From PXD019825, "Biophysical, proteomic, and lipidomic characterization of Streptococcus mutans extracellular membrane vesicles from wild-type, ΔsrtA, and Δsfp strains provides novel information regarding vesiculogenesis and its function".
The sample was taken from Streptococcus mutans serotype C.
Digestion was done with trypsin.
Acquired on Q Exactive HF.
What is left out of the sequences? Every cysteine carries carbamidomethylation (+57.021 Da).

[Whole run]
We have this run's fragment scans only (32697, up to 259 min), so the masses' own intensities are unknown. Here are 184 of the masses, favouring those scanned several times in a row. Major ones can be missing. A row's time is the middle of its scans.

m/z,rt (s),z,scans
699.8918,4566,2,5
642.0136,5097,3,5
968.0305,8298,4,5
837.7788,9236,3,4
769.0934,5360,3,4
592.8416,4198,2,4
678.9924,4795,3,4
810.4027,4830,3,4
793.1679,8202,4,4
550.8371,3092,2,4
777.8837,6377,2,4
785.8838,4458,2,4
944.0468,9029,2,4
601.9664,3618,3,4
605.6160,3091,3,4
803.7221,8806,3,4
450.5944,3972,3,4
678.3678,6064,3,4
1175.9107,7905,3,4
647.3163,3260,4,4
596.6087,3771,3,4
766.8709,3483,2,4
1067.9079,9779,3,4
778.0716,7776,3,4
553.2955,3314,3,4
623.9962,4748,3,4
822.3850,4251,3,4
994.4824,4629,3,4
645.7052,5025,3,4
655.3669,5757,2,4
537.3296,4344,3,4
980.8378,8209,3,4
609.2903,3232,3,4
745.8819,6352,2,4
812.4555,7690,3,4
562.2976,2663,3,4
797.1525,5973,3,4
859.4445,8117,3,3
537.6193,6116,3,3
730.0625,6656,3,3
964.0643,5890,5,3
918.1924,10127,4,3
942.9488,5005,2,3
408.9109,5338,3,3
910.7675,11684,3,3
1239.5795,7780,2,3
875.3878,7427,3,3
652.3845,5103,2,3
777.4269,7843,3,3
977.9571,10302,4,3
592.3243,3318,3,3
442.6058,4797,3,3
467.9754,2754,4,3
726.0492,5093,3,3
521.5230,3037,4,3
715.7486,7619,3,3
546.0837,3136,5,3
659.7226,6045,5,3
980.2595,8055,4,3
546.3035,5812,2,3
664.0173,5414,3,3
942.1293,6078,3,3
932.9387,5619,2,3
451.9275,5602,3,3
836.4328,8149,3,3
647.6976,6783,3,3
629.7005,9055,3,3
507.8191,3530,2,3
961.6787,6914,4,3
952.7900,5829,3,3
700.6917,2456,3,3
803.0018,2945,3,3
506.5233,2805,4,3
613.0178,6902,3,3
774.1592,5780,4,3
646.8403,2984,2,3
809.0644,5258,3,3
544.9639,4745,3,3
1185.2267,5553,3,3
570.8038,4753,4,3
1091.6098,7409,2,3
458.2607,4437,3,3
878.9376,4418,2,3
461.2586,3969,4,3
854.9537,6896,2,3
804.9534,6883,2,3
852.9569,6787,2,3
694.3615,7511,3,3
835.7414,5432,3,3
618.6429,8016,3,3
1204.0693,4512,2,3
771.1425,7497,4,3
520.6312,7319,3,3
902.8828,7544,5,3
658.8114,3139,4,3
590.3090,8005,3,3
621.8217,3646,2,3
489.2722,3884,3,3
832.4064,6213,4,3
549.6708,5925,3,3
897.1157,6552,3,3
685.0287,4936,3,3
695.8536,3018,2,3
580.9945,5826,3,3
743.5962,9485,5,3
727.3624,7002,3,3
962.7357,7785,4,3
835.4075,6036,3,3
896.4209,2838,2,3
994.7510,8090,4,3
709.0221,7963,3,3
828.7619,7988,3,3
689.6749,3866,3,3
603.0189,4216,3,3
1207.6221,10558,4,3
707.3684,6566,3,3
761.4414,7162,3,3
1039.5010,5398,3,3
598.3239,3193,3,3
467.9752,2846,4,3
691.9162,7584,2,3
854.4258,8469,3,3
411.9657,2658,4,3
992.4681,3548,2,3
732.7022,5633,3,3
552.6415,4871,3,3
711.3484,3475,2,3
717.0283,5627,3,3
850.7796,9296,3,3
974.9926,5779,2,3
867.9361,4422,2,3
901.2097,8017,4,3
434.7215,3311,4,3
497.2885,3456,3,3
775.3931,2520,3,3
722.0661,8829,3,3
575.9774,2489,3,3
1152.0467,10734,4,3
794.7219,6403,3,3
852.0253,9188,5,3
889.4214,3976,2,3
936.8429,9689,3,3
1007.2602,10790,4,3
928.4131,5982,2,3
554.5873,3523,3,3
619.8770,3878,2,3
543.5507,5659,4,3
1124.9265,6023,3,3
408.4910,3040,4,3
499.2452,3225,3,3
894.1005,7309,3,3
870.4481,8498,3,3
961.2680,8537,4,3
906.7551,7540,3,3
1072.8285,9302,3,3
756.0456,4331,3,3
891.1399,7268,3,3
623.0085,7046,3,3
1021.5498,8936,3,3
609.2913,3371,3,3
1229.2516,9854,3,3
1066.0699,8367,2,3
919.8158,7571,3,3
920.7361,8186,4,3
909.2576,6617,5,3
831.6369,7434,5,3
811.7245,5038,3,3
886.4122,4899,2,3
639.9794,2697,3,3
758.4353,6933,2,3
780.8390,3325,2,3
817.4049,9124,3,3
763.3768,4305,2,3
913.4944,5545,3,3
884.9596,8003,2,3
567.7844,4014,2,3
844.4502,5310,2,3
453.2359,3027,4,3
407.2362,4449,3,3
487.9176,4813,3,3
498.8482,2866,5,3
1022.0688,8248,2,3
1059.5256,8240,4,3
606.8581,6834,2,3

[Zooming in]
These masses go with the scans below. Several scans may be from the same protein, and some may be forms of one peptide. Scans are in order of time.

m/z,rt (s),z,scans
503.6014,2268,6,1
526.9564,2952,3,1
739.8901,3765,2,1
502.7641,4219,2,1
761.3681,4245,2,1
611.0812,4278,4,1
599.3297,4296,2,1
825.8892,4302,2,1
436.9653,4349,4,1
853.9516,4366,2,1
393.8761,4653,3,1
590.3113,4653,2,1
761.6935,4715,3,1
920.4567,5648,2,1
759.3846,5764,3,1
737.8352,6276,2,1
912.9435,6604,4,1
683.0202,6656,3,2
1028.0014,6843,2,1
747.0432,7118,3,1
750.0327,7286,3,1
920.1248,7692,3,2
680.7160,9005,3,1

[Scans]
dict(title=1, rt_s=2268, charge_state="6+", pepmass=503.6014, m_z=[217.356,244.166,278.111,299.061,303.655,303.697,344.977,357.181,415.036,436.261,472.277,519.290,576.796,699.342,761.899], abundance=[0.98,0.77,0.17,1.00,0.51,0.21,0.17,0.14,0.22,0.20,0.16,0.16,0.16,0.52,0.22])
Ranking:
* QKPVLATGDYNVAHKEIDLAHPSSNRR	tentative
Source protein: Exodeoxyribonuclease (smnA, Q9AIV4), if the peptide is right
Assignments:
mz,ion
519.290,y9++
576.796,y10++
761.899,y13++
699.342,y6-NH3
436.261,b4-NH3

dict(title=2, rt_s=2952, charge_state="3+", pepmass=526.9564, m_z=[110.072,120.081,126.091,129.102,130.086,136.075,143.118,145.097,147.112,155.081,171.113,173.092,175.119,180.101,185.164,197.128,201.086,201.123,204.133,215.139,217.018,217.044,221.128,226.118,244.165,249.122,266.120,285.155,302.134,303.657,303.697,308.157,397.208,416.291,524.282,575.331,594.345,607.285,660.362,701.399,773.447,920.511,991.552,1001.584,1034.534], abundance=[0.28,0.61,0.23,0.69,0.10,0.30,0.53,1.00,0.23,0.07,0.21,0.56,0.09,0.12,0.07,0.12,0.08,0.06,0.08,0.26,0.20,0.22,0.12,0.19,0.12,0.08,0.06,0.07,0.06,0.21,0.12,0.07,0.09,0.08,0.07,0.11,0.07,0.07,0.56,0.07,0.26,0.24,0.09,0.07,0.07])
Ranking:
* TAELTAAFLSSNKPK isolated at M+1	confident
Source protein: LysR family transcriptional regulator (IGS65_006380, A0AAX1K117)
Assignments:
mz,ion
147.112,y1
244.165,y2
660.362,y6
773.447,y7
920.511,y8
991.552,y9
173.092,b2
302.134,b3
129.102,y1-H2O
130.086,y1-NH3
155.081,b2-H2O
397.208,b4-H2O
145.097,a2
197.128,internal LT-H2O
201.086,internal AE
201.123,internal LS
215.139,internal LT
120.081,imm F

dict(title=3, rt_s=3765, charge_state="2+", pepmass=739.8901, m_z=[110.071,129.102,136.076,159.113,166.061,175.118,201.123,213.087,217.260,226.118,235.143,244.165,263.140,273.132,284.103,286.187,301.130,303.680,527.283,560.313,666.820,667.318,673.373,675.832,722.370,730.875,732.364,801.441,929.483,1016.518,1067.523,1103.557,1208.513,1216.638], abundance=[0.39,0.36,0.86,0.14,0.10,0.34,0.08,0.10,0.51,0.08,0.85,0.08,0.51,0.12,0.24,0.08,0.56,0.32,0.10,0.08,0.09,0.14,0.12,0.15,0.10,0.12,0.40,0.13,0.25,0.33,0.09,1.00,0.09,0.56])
Ranking:
* YVISSQQAQWIR	confident
Source protein: DUF3114 domain-containing protein (IGS65_004345, A0AAX1K5H8)
Assignments:
mz,ion
175.118,y1
673.373,y5
801.441,y6
929.483,y7
1016.518,y8
1103.557,y9
1216.638,y10
263.140,b2
235.143,a2
730.875,parent-H2O++
201.123,internal IS
136.076,imm Y

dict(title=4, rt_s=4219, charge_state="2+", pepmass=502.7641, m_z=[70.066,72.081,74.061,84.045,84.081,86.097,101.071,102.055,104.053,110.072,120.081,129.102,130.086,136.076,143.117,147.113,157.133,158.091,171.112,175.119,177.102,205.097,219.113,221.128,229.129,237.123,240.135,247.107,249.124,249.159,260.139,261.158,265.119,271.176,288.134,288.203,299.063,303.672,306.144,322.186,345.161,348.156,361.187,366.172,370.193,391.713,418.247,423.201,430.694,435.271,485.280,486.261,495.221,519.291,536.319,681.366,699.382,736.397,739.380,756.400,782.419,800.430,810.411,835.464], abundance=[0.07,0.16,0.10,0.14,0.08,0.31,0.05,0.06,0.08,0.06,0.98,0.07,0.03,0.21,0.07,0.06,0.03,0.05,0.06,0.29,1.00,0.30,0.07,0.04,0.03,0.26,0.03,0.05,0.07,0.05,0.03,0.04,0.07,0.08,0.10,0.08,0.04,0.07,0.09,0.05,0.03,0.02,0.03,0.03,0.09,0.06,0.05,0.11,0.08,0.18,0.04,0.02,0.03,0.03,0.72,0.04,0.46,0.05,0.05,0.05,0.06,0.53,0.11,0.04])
Ranking:
* GFTYTFLR	confident
Source protein: NAD(P)-binding domain-containing protein (SMU_796, Q8DUU7)
Assignments:
mz,ion
175.119,y1
288.203,y2
435.271,y3
536.319,y4
699.382,y5
800.430,y6
205.097,b2
306.144,b3
158.091,y1-NH3
271.176,y2-NH3
418.247,y3-NH3
519.291,y4-NH3
681.366,y5-H2O
782.419,y6-H2O
391.713,y6-H2O++
288.134,b3-H2O
177.102,a2
221.128,internal FT-CO
237.123,internal TY-CO
247.107,internal TY-H2O
249.124,internal FT
261.158,internal FL
265.119,internal TY
74.061,imm T
86.097,imm L/I
120.081,imm F
136.076,imm Y

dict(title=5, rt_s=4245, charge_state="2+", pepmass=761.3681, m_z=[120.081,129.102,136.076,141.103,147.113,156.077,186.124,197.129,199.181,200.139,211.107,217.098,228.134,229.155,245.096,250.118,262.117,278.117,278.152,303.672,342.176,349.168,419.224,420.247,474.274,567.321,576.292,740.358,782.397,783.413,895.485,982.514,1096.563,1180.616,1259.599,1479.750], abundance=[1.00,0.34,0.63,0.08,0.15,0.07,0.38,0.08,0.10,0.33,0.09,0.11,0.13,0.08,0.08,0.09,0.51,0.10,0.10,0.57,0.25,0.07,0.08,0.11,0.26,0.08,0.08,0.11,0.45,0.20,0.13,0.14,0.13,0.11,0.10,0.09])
Ranking:
* FNYNSISQFSSVK isolated at M+1	fairly confident
Source protein: ABC transporter, permease protein (SMU_2160, Q8DRQ9)
Assignments:
mz,ion
147.113,y1
420.247,y4
567.321,y5
782.397,y7
895.485,y8
982.514,y9
1096.563,y10
262.117,b2
129.102,y1-H2O
229.155,y2-NH3
245.096,b2-NH3
120.081,imm F
136.076,imm Y

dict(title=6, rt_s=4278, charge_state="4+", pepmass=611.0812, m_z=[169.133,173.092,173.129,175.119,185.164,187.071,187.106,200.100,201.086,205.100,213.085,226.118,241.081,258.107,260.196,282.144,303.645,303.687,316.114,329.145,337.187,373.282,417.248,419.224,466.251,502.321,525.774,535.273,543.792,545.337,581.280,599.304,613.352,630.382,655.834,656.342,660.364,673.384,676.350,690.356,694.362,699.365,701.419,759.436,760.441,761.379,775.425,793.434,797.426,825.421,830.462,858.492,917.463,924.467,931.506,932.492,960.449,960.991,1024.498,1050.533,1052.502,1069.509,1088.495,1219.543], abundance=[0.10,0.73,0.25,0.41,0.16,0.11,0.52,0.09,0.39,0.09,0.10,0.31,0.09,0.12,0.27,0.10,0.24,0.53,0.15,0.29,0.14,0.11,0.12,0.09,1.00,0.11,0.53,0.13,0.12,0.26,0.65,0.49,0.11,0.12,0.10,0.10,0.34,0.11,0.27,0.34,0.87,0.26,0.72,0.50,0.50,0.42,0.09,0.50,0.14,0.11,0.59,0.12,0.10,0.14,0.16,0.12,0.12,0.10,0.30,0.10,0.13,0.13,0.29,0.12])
Ranking:
* KIGNLEYNHQLSLTEAQEIIK	confident
Source protein: CYTH domain-containing protein (SMU_1048, Q8DU95)
Assignments:
mz,ion
260.196,y2
373.282,y3
502.321,y4
630.382,y5
701.419,y6
830.462,y7
931.506,y8
466.251,y8++
932.492,b8
535.273,b9++
599.304,b10++
655.834,b11++
699.365,b12++
690.356,b18+++
613.352,y5-NH3
1052.502,b9-NH3
797.426,b14-H2O++
329.145,internal EAQ
Probable second peptide in the scan: EGLMTTIHAYTGDQMVLDGPHR, charge 4, m/z 611.29; its peaks: y1 175.119, b2 187.071, y5 581.280, y6 694.362, y7 793.434, y8 924.467

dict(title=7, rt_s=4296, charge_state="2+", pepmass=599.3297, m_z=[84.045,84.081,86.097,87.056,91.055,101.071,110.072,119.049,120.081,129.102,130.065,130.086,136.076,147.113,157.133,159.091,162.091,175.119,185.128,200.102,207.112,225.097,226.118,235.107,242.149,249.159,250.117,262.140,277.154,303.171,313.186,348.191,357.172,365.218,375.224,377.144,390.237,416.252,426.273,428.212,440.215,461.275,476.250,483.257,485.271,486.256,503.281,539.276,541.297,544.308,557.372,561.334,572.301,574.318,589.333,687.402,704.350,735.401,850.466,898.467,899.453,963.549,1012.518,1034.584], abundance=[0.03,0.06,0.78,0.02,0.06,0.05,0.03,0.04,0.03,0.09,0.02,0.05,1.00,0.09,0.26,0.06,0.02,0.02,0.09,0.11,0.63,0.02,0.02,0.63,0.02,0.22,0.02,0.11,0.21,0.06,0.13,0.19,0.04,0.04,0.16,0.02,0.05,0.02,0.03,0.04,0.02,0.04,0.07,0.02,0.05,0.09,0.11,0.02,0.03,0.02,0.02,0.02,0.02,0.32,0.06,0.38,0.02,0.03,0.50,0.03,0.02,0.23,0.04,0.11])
Ranking:
* YAIYLAQLDK	confident
Source protein: Exodeoxyribonuclease (smnA, Q9AIV4)
Assignments:
mz,ion
147.113,y1
262.140,y2
375.224,y3
503.281,y4
574.318,y5
687.402,y6
850.466,y7
963.549,y8
1034.584,y9
235.107,b2
348.191,b3
129.102,y1-H2O
130.086,y1-NH3
485.271,y4-H2O
486.256,y4-NH3
207.112,a2
157.133,internal AI-CO
185.128,internal AI
200.102,internal AQ
242.149,internal QL
249.159,internal IY-CO
277.154,internal IY
313.186,internal LAQ
390.237,internal IYL
426.273,internal LAQL
428.212,internal AQLD
461.275,internal AIYL
476.250,internal YLAQ
84.045,imm Q-NH3
84.081,imm K-NH3
86.097,imm L/I
101.071,imm Q
136.076,imm Y

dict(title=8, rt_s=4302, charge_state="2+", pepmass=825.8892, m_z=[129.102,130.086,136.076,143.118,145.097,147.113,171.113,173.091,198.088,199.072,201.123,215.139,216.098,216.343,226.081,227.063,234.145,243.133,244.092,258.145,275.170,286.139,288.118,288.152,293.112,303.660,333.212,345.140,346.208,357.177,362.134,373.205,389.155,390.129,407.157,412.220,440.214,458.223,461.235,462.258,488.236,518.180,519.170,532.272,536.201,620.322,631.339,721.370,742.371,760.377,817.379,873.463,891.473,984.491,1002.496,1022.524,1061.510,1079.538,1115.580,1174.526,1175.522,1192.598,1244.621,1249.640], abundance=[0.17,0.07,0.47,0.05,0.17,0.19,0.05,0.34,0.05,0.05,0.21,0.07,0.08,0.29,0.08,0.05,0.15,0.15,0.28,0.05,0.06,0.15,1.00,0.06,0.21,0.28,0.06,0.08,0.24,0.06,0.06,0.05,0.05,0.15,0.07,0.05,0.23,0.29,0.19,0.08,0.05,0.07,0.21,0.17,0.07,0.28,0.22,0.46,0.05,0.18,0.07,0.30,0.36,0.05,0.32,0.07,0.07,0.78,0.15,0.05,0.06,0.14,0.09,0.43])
Ranking:
* QDYELELEVADAQK	fairly confident
Source protein: CYTH domain-containing protein (SMU_1048, Q8DU95)
Assignments:
mz,ion
147.113,y1
275.170,y2
346.208,y3
461.235,y4
532.272,y5
631.339,y6
760.377,y7
873.463,y8
1002.496,y9
1115.580,y10
1244.621,y11
244.092,b2
407.157,b3
536.201,b4
129.102,y1-H2O
130.086,y1-NH3
258.145,y2-NH3
742.371,y7-H2O
984.491,y9-H2O
226.081,b2-H2O
227.063,b2-NH3
390.129,b3-NH3
518.180,b4-H2O
519.170,b4-NH3
216.098,a2
817.379,parent-NH3++
286.139,internal VAD
357.177,internal VADA
136.076,imm Y
Probable second peptide in the scan: TADIGIGMGITGTEVSK, charge 2, m/z 825.42; its peaks: b2 173.091, y2 234.145, b3 288.118, y3 333.212, b5 458.223, y4 462.258, y6 620.322, y7 721.370, y9 891.473, y11 1079.538, y13 1249.640

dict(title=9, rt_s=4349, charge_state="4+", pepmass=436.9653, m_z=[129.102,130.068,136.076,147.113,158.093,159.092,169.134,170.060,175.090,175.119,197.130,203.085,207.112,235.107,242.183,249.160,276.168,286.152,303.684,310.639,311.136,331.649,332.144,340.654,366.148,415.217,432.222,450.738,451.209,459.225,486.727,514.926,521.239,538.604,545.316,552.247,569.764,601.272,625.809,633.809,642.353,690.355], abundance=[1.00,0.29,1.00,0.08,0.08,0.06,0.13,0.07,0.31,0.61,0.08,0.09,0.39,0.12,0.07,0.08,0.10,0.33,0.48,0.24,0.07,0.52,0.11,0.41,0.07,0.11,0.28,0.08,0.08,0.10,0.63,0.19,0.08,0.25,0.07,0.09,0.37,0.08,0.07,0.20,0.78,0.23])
Ranking:
* MAYLKPVFDPIQER + a calcium ion in place of two protons (+37.947 Da) (site open)	fairly confident
Source protein: Membrane protein insertase YidC 2 (yidC2, Q8DSP8)
Assignments:
mz,ion
175.119,y1
432.222,y3
642.353,y5
521.239,y8++
569.764,y9++
633.809,y10++
690.355,y11++
514.926,y12+++
538.604,y13+++
203.085,b2
366.148,b3
552.247,b9++
158.093,y1-NH3
286.152,y2-H2O
175.090,a2
169.134,internal PV-CO
197.130,internal PV
207.112,internal AY-CO
235.107,internal AY
136.076,imm Y

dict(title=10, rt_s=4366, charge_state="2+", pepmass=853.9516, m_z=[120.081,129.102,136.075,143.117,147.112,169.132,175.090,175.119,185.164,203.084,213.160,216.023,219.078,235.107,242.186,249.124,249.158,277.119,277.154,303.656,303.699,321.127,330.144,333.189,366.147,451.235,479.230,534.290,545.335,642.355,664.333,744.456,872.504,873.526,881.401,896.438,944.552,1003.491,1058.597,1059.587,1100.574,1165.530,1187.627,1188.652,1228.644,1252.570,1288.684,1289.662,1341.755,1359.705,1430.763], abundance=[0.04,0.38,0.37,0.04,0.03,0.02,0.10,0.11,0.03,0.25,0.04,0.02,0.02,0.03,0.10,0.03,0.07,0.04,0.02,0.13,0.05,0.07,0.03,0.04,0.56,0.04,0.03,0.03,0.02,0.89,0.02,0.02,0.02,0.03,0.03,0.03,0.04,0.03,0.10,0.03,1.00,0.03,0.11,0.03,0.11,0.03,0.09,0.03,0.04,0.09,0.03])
Against scan 9, this peptide measures about 37.94 Da lighter. Recurring here: that scan's b2, b3, y1 and y5.
Ranking:
* MAYLKPVFDPIQER	fairly confident
Source protein: Membrane protein insertase YidC 2 (yidC2, Q8DSP8)
Assignments:
mz,ion
175.119,y1
642.355,y5
1100.574,y9
1341.755,y11
203.084,b2
366.147,b3
479.230,b4
175.090,a2
451.235,a4
235.107,internal AY
242.186,internal LK
249.158,internal YL-CO
277.154,internal YL
120.081,imm F
136.075,imm Y

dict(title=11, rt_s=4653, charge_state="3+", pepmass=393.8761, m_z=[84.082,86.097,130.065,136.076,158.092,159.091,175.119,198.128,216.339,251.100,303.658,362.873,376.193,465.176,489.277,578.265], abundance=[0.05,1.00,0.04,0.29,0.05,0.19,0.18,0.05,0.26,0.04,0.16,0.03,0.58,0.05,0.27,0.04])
Ranking:
* IDYWLISNR	confident
Source protein: Exodeoxyribonuclease (smnA, Q9AIV4)
Assignments:
mz,ion
175.119,y1
376.193,y3
489.277,y4
578.265,b4
158.092,y1-NH3
465.176,internal DYW
86.097,imm L/I
136.076,imm Y
159.091,imm W

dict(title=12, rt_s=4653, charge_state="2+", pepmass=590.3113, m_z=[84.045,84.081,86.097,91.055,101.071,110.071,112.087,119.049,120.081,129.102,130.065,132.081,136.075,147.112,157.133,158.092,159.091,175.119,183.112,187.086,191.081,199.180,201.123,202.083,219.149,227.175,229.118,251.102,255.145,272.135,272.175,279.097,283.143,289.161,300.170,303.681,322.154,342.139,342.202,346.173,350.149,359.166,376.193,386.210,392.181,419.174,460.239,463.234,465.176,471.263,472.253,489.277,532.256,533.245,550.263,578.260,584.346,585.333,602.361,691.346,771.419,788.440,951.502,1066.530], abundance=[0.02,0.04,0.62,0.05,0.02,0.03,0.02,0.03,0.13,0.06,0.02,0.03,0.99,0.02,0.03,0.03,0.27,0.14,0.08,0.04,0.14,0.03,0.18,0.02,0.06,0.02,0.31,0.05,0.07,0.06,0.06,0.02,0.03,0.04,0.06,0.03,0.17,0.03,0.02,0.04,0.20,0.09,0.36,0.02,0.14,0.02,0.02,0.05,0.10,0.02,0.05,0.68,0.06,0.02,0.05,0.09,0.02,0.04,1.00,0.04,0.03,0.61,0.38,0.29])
The same neutral mass as scan 11, at another charge and at about the same time. Recurring here: scan 11's b4, y1, y3 and y4.
Ranking:
* IDYWLISNR	confident
Source protein: Exodeoxyribonuclease (smnA, Q9AIV4)
Assignments:
mz,ion
175.119,y1
289.161,y2
376.193,y3
489.277,y4
602.361,y5
788.440,y6
951.502,y7
1066.530,y8
229.118,b2
392.181,b3
578.260,b4
691.346,b5
158.092,y1-NH3
272.135,y2-NH3
359.166,y3-NH3
471.263,y4-H2O
472.253,y4-NH3
584.346,y5-H2O
585.333,y5-NH3
771.419,y6-NH3
386.210,y6-NH3++
201.123,a2
550.263,a4
199.180,internal LI-CO
202.083,internal SN
227.175,internal LI
251.102,internal DY-CO
272.175,internal WL-CO
279.097,internal DY
300.170,internal WL
322.154,internal YW-CO
350.149,internal YW
463.234,internal YWL
465.176,internal DYW
86.097,imm L/I
112.087,imm R-NH3
136.075,imm Y
159.091,imm W

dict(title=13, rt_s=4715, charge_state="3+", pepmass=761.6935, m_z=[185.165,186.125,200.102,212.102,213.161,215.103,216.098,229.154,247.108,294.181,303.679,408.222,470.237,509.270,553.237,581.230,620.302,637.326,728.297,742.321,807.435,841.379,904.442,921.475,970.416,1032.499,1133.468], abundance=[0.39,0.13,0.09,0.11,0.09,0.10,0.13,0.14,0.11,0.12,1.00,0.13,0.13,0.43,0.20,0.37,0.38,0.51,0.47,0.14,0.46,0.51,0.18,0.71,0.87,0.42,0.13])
Ranking:
* VDDNHFLEYTQNGLQTNFK	confident
Source protein: SRPBCC family protein (IGS65_007940, A0AAX1K1N2)
Assignments:
mz,ion
294.181,y2
408.222,y3
509.270,y4
637.326,y5
807.435,y7
921.475,y8
215.103,b2
581.230,b5
728.297,b6
841.379,b7
970.416,b8
1133.468,b9
620.302,y5-NH3
904.442,y8-NH3
1032.499,y9-NH3
553.237,a5
216.098,internal TN

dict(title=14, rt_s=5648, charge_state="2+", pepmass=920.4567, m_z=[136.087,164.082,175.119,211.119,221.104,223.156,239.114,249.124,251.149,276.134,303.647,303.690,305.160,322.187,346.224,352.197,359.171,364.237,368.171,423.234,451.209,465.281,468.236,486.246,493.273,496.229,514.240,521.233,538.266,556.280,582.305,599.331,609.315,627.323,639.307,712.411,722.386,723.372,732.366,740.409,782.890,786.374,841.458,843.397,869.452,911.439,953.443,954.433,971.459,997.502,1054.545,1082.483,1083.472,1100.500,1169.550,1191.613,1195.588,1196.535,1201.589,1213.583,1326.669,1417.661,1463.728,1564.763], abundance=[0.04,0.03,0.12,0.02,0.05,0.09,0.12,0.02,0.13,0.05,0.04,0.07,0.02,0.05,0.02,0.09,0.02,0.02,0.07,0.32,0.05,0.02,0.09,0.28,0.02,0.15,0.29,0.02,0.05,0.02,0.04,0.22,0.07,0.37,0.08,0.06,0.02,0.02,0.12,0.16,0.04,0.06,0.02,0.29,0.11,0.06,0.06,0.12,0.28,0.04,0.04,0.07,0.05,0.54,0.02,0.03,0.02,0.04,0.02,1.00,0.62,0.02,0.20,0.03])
Ranking:
* AGFTHLLEQGFTDTFR	confident
Source protein: Exodeoxyribonuclease (smnA, Q9AIV4)
Assignments:
mz,ion
175.119,y1
322.187,y2
423.234,y3
538.266,y4
639.307,y5
786.374,y6
843.397,y7
971.459,y8
1100.500,y9
1213.583,y10
1326.669,y11
1463.728,y12
732.366,y12++
1564.763,y13
782.890,y13++
276.134,b3
514.240,b5
627.323,b6
740.409,b7
869.452,b8
997.502,b9
1201.589,b11
1417.661,b13
305.160,y2-NH3
521.233,y4-NH3
953.443,y8-H2O
954.433,y8-NH3
1082.483,y9-H2O
1083.472,y9-NH3
359.171,b4-H2O
496.229,b5-H2O
609.315,b6-H2O
486.246,a5
599.331,a6
712.411,a7
841.458,a8
911.439,parent-H2O++
211.119,internal TH-CO
221.104,internal TH-H2O
223.156,internal HL-CO
239.114,internal TH
249.124,internal FT
251.149,internal HL
352.197,internal THL
364.237,internal HLL
465.281,internal THLL
493.273,internal HLLE

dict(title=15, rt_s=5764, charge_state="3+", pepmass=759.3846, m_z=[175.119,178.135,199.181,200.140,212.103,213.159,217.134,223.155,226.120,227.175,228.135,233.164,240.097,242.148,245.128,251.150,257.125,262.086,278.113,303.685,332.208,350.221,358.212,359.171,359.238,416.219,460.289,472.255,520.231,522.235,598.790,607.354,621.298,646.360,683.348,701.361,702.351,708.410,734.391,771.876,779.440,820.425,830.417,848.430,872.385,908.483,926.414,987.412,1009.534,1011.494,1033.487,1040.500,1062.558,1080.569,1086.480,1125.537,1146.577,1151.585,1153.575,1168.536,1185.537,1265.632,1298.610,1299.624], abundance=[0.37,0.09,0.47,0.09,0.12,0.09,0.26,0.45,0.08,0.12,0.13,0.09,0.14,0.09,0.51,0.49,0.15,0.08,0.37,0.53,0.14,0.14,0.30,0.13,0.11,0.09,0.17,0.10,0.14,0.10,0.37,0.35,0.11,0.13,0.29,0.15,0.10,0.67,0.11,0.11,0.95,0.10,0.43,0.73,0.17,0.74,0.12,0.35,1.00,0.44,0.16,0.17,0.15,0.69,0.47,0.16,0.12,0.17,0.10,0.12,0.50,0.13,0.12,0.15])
Ranking:
* HIVYTSFYNAATEATFTLAR	confident
Source protein: NAD(P)-binding domain-containing protein (SMU_796, Q8DUU7)
Assignments:
mz,ion
175.119,y1
359.238,y3
460.289,y4
607.354,y5
708.410,y6
779.440,y7
908.483,y8
1009.534,y9
1080.569,y10
251.150,b2
350.221,b3
701.361,b6
848.430,b7
1011.494,b8
1125.537,b9
598.790,b10++
1062.558,y10-H2O
332.208,b3-H2O
683.348,b6-H2O
830.417,b7-H2O
223.155,a2
213.159,internal IV
257.125,internal NAA
278.113,internal YN

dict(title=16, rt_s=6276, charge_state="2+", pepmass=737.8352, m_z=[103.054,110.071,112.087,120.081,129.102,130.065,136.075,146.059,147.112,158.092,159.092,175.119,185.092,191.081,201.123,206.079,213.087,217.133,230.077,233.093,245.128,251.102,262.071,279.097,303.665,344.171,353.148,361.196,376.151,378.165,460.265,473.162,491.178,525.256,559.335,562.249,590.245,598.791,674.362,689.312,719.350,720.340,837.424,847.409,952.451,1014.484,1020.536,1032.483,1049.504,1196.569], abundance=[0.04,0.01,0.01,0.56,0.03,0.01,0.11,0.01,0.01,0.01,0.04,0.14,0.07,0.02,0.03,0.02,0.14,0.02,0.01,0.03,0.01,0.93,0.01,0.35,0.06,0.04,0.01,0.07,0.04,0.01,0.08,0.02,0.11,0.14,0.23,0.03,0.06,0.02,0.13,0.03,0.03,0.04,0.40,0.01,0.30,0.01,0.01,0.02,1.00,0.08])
Ranking:
* DYFPDYDVVWR	confident
Source protein: Exodeoxyribonuclease (smnA, Q9AIV4)
Assignments:
mz,ion
175.119,y1
361.196,y2
460.265,y3
559.335,y4
674.362,y5
837.424,y6
952.451,y7
1049.504,y8
525.256,y8++
1196.569,y9
598.791,y9++
279.097,b2
158.092,y1-NH3
344.171,y2-NH3
1032.483,y8-NH3
251.102,a2
185.092,internal PD-CO
213.087,internal PD
217.133,internal FP-CO
245.128,internal FP
376.151,internal PDY
378.165,internal YDV
491.178,internal PDYD
590.245,internal PDYDV
689.312,internal PDYDVV
112.087,imm R-NH3
120.081,imm F
136.075,imm Y
159.092,imm W

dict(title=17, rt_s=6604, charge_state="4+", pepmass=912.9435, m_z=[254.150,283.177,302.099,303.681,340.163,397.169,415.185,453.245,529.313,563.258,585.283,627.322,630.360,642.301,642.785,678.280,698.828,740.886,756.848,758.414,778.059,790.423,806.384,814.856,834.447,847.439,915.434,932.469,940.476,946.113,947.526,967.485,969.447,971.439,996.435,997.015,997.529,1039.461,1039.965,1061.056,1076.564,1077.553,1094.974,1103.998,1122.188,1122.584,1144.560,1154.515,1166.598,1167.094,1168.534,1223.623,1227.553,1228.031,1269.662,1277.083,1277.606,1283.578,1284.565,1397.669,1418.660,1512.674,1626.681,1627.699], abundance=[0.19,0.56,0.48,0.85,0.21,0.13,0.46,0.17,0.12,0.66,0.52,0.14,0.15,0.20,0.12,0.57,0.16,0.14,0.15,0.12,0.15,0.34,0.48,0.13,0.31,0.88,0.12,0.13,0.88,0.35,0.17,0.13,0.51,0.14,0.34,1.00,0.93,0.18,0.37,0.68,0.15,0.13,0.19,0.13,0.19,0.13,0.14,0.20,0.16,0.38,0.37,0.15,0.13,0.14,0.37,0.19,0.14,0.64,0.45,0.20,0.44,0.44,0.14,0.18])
Ranking: no confident match

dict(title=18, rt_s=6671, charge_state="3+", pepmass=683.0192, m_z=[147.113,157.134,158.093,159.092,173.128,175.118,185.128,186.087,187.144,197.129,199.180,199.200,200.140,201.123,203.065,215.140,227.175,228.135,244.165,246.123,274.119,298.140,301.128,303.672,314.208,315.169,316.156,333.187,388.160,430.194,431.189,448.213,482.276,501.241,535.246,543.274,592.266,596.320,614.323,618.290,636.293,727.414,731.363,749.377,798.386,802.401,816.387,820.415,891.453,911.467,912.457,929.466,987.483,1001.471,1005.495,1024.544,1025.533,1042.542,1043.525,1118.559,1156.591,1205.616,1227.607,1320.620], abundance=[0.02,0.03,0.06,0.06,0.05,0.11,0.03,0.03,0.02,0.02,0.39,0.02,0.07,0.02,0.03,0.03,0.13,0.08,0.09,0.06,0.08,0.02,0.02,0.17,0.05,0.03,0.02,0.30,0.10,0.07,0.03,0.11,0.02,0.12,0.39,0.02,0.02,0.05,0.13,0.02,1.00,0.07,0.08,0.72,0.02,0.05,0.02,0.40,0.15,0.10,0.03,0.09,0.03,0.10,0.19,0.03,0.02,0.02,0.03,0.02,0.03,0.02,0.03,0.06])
Ranking:
* LISWNIDSLNAALTSDSAR	confident
Source protein: Exodeoxyribonuclease (smnA, Q9AIV4)
Assignments:
mz,ion
175.118,y1
333.187,y3
448.213,y4
535.246,y5
636.293,y6
749.377,y7
820.415,y8
891.453,y9
1005.495,y10
1205.616,y12
1320.620,y13
227.175,b2
314.208,b3
614.323,b5
727.414,b6
929.466,b8
1042.542,b9
1156.591,b10
158.093,y1-NH3
316.156,y3-NH3
431.189,y4-NH3
618.290,y6-H2O
731.363,y7-H2O
802.401,y8-H2O
987.483,y10-H2O
482.276,b4-H2O
596.320,b5-H2O
911.467,b8-H2O
912.457,b8-NH3
1024.544,b9-H2O
1025.533,b9-NH3
199.180,a2
157.134,internal AL-CO
173.128,internal IS-CO
185.128,internal AL
186.087,internal NA
187.144,internal LT-CO
197.129,internal LT-H2O
200.140,internal NI-CO
201.123,internal IS
203.065,internal DS
215.140,internal LT
228.135,internal NI
246.123,internal SW-CO
274.119,internal SW
301.128,internal WN
388.160,internal SWN
430.194,internal NIDS
501.241,internal ISWN
159.092,imm W

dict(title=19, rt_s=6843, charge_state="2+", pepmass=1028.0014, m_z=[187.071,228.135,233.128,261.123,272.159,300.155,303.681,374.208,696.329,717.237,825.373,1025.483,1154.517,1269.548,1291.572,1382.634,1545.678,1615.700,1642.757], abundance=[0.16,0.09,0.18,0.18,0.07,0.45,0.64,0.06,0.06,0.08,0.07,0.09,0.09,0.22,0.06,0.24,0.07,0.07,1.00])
Ranking:
* GEIIPYIDESIEEAYASR	confident
Source protein: NAD(P)-binding domain-containing protein (SMU_796, Q8DUU7)
Assignments:
mz,ion
696.329,y6
825.373,y7
1025.483,y9
1154.517,y10
1269.548,y11
1382.634,y12
1545.678,y13
1642.757,y14
187.071,b2
300.155,b3
272.159,a3
233.128,internal PY-CO
261.123,internal PY
374.208,internal IPY

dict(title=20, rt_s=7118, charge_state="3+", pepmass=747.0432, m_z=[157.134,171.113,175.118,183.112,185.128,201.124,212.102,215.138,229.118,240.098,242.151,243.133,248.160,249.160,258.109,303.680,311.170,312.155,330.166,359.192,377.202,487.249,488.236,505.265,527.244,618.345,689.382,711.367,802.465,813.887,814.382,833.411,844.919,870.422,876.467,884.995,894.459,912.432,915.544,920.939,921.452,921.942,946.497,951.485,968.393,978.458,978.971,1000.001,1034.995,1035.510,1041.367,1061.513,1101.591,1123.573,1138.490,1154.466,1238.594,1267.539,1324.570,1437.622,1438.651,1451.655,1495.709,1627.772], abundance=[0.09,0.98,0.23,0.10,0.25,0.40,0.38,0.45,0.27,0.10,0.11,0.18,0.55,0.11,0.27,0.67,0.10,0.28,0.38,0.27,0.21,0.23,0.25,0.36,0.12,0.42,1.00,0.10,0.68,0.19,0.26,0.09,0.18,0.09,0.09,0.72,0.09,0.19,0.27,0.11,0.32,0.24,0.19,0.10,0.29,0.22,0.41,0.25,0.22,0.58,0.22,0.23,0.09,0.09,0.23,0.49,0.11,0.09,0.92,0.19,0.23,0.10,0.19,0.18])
Ranking:
* AVLDTLMEQDADILAIQETK plus a sodium ion in place of a proton (+21.982 Da), site not determined	fairly confident
Source protein: Exodeoxyribonuclease (smnA, Q9AIV4)
Assignments:
mz,ion
248.160,y2
377.202,y3
505.265,y4
618.345,y5
689.382,y6
802.465,y7
915.544,y8
1495.709,y13
813.887,y14++
870.422,y15++
920.939,y16++
978.458,y17++
1034.995,y18++
171.113,b2
1324.570,b12
359.192,y3-H2O
487.249,y4-H2O
488.236,y4-NH3
912.432,y16-NH3++
157.134,internal LA-CO
185.128,internal LA
201.124,internal LD-CO
215.138,internal TL
229.118,internal LD
240.098,internal EQ-H2O
242.151,internal IQ
258.109,internal EQ
312.155,internal LDT-H2O
330.166,internal LDT
814.382,y14++ isotope

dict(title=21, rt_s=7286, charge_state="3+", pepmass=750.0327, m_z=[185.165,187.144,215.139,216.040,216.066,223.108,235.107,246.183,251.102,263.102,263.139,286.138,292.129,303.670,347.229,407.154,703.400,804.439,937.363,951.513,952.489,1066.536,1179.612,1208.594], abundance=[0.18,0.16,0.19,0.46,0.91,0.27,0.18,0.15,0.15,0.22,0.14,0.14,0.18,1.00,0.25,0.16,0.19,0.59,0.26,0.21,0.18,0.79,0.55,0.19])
Ranking:
* FDYQDGQTILDFTENITVK isolated at M+1	fairly confident
Source protein: SRPBCC family protein (IGS65_007940, A0AAX1K1N2)
Assignments:
mz,ion
246.183,y2
347.229,y3
703.400,y6
804.439,y7
951.513,y8
1066.536,y9
1179.612,y10
263.102,b2
937.363,b8-H2O
235.107,a2
187.144,internal TI-CO
215.139,internal TI
292.129,internal YQ
407.154,internal DYQ

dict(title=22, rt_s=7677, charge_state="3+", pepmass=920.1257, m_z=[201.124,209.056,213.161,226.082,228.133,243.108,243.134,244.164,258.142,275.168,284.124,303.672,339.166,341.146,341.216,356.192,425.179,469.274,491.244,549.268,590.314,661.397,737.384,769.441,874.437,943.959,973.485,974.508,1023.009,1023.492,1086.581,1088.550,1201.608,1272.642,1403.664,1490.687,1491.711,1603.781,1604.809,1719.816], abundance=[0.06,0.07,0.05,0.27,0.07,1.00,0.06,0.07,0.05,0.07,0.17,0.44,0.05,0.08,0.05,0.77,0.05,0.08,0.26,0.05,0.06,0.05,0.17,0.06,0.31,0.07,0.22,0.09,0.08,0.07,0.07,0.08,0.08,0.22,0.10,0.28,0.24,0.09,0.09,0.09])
Ranking:
* NQLLNMTGPADLSMADIVHFVSEQK	confident
Source protein: NAD(P)-binding domain-containing protein (SMU_796, Q8DUU7)
Assignments:
mz,ion
275.168,y2
491.244,y4
590.314,y5
737.384,y6
874.437,y7
1086.581,y9
1201.608,y10
1272.642,y11
1403.664,y12
1603.781,y14
943.959,y17++
1023.009,y19++
243.108,b2
356.192,b3
469.274,b4
258.142,y2-NH3
226.082,b2-NH3
339.166,b3-NH3
1023.492,b10-NH3
201.124,internal LS
213.161,internal IV
228.133,internal LN
284.124,internal PAD
341.146,internal GPAD
341.216,internal LLN

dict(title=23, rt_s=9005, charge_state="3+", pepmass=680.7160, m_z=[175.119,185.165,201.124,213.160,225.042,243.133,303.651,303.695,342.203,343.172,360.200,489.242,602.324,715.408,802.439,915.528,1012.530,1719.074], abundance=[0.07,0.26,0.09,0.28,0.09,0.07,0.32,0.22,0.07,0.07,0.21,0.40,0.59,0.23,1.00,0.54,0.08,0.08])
Ranking:
* VLEINSLENILSLLEQGR	confident
Source protein: LysR family transcriptional regulator (IGS65_006380, A0AAX1K117)
Assignments:
mz,ion
175.119,y1
360.200,y3
489.242,y4
602.324,y5
715.408,y6
802.439,y7
915.528,y8
213.160,b2
342.203,b3
1012.530,b9
343.172,y3-NH3
185.165,a2
201.124,internal SL
243.133,internal LE

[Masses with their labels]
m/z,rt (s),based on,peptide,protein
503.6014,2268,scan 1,QKPVLATGDYNVAHKEIDLAHPSSNRR (uncertain),"smnA, if the peptide is right"
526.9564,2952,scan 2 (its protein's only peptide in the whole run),TAELTAAFLSSNKPK isolated at M+1,LysR family transcriptional regulator (A0AAX1K117) (rests on one peptide)
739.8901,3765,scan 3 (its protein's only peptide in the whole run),YVISSQQAQWIR,DUF3114 domain-containing protein (A0AAX1K5H8) (rests on one peptide)
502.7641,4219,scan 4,GFTYTFLR,NAD(P)-binding domain-containing protein (Q8DUU7)
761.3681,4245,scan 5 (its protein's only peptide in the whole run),FNYNSISQFSSVK isolated at M+1,"ABC transporter, permease protein (Q8DRQ9) (rests on one peptide)"
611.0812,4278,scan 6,KIGNLEYNHQLSLTEAQEIIK,CYTH domain-containing protein (Q8DU95)
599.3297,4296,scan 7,YAIYLAQLDK,smnA
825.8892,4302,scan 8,QDYELELEVADAQK,CYTH domain-containing protein (Q8DU95)
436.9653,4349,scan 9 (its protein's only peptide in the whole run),MAYLKPVFDPIQER + a calcium ion in place of two protons (+37.947 Da) (site open),yidC2 (rests on one peptide)
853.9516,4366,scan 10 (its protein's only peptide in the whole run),MAYLKPVFDPIQER,yidC2 (rests on one peptide)
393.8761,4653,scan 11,IDYWLISNR,smnA
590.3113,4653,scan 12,IDYWLISNR,smnA
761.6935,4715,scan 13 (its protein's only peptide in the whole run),VDDNHFLEYTQNGLQTNFK,SRPBCC family protein (A0AAX1K1N2) (rests on one peptide)
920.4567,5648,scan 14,AGFTHLLEQGFTDTFR,smnA
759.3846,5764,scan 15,HIVYTSFYNAATEATFTLAR,NAD(P)-binding domain-containing protein (Q8DUU7)
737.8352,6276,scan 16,DYFPDYDVVWR,smnA
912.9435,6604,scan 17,unlabelled,-
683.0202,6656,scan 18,LISWNIDSLNAALTSDSAR,smnA
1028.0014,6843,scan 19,GEIIPYIDESIEEAYASR,NAD(P)-binding domain-containing protein (Q8DUU7)
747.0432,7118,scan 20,AVLDTLMEQDADILAIQETK + a sodium ion in place of a proton (+21.982 Da) (site open),smnA
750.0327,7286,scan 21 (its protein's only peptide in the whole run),FDYQDGQTILDFTENITVK isolated at M+1,SRPBCC family protein (A0AAX1K1N2) (rests on one peptide)
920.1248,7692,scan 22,NQLLNMTGPADLSMADIVHFVSEQK,NAD(P)-binding domain-containing protein (Q8DUU7)
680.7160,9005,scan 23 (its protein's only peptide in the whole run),VLEINSLENILSLLEQGR,LysR family transcriptional regulator (A0AAX1K117) (rests on one peptide)

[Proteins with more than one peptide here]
- Scans 2 and 23: 2 peptides of LysR family transcriptional regulator (IGS65_006380, A0AAX1K117). These scans cover residues 149-163 and 194-211 of its 246 residues.
- Scans 4, 15, 19 and 22: 4 peptides of NAD(P)-binding domain-containing protein (SMU_796, Q8DUU7). These scans cover residues 94-113, 126-133 and 184-226 of its 277 residues.
- Scans 6 and 8: 2 peptides of CYTH domain-containing protein (SMU_1048, Q8DU95). These scans cover residues 69-89 and 143-156 of its 188 residues.
- Scans 7, 11, 12, 14, 16, 18 and 20: 6 peptides of Exodeoxyribonuclease (smnA, Q9AIV4). These scans cover residues 3-21, 27-46, 62-72, 149-158, 195-210 and 239-247 of its 275 residues. Scan 1 may belong here too.
- Scans 13 and 21: 2 peptides of SRPBCC family protein (IGS65_007940, A0AAX1K1N2). These scans cover residues 39-57 and 84-102 of its 138 residues.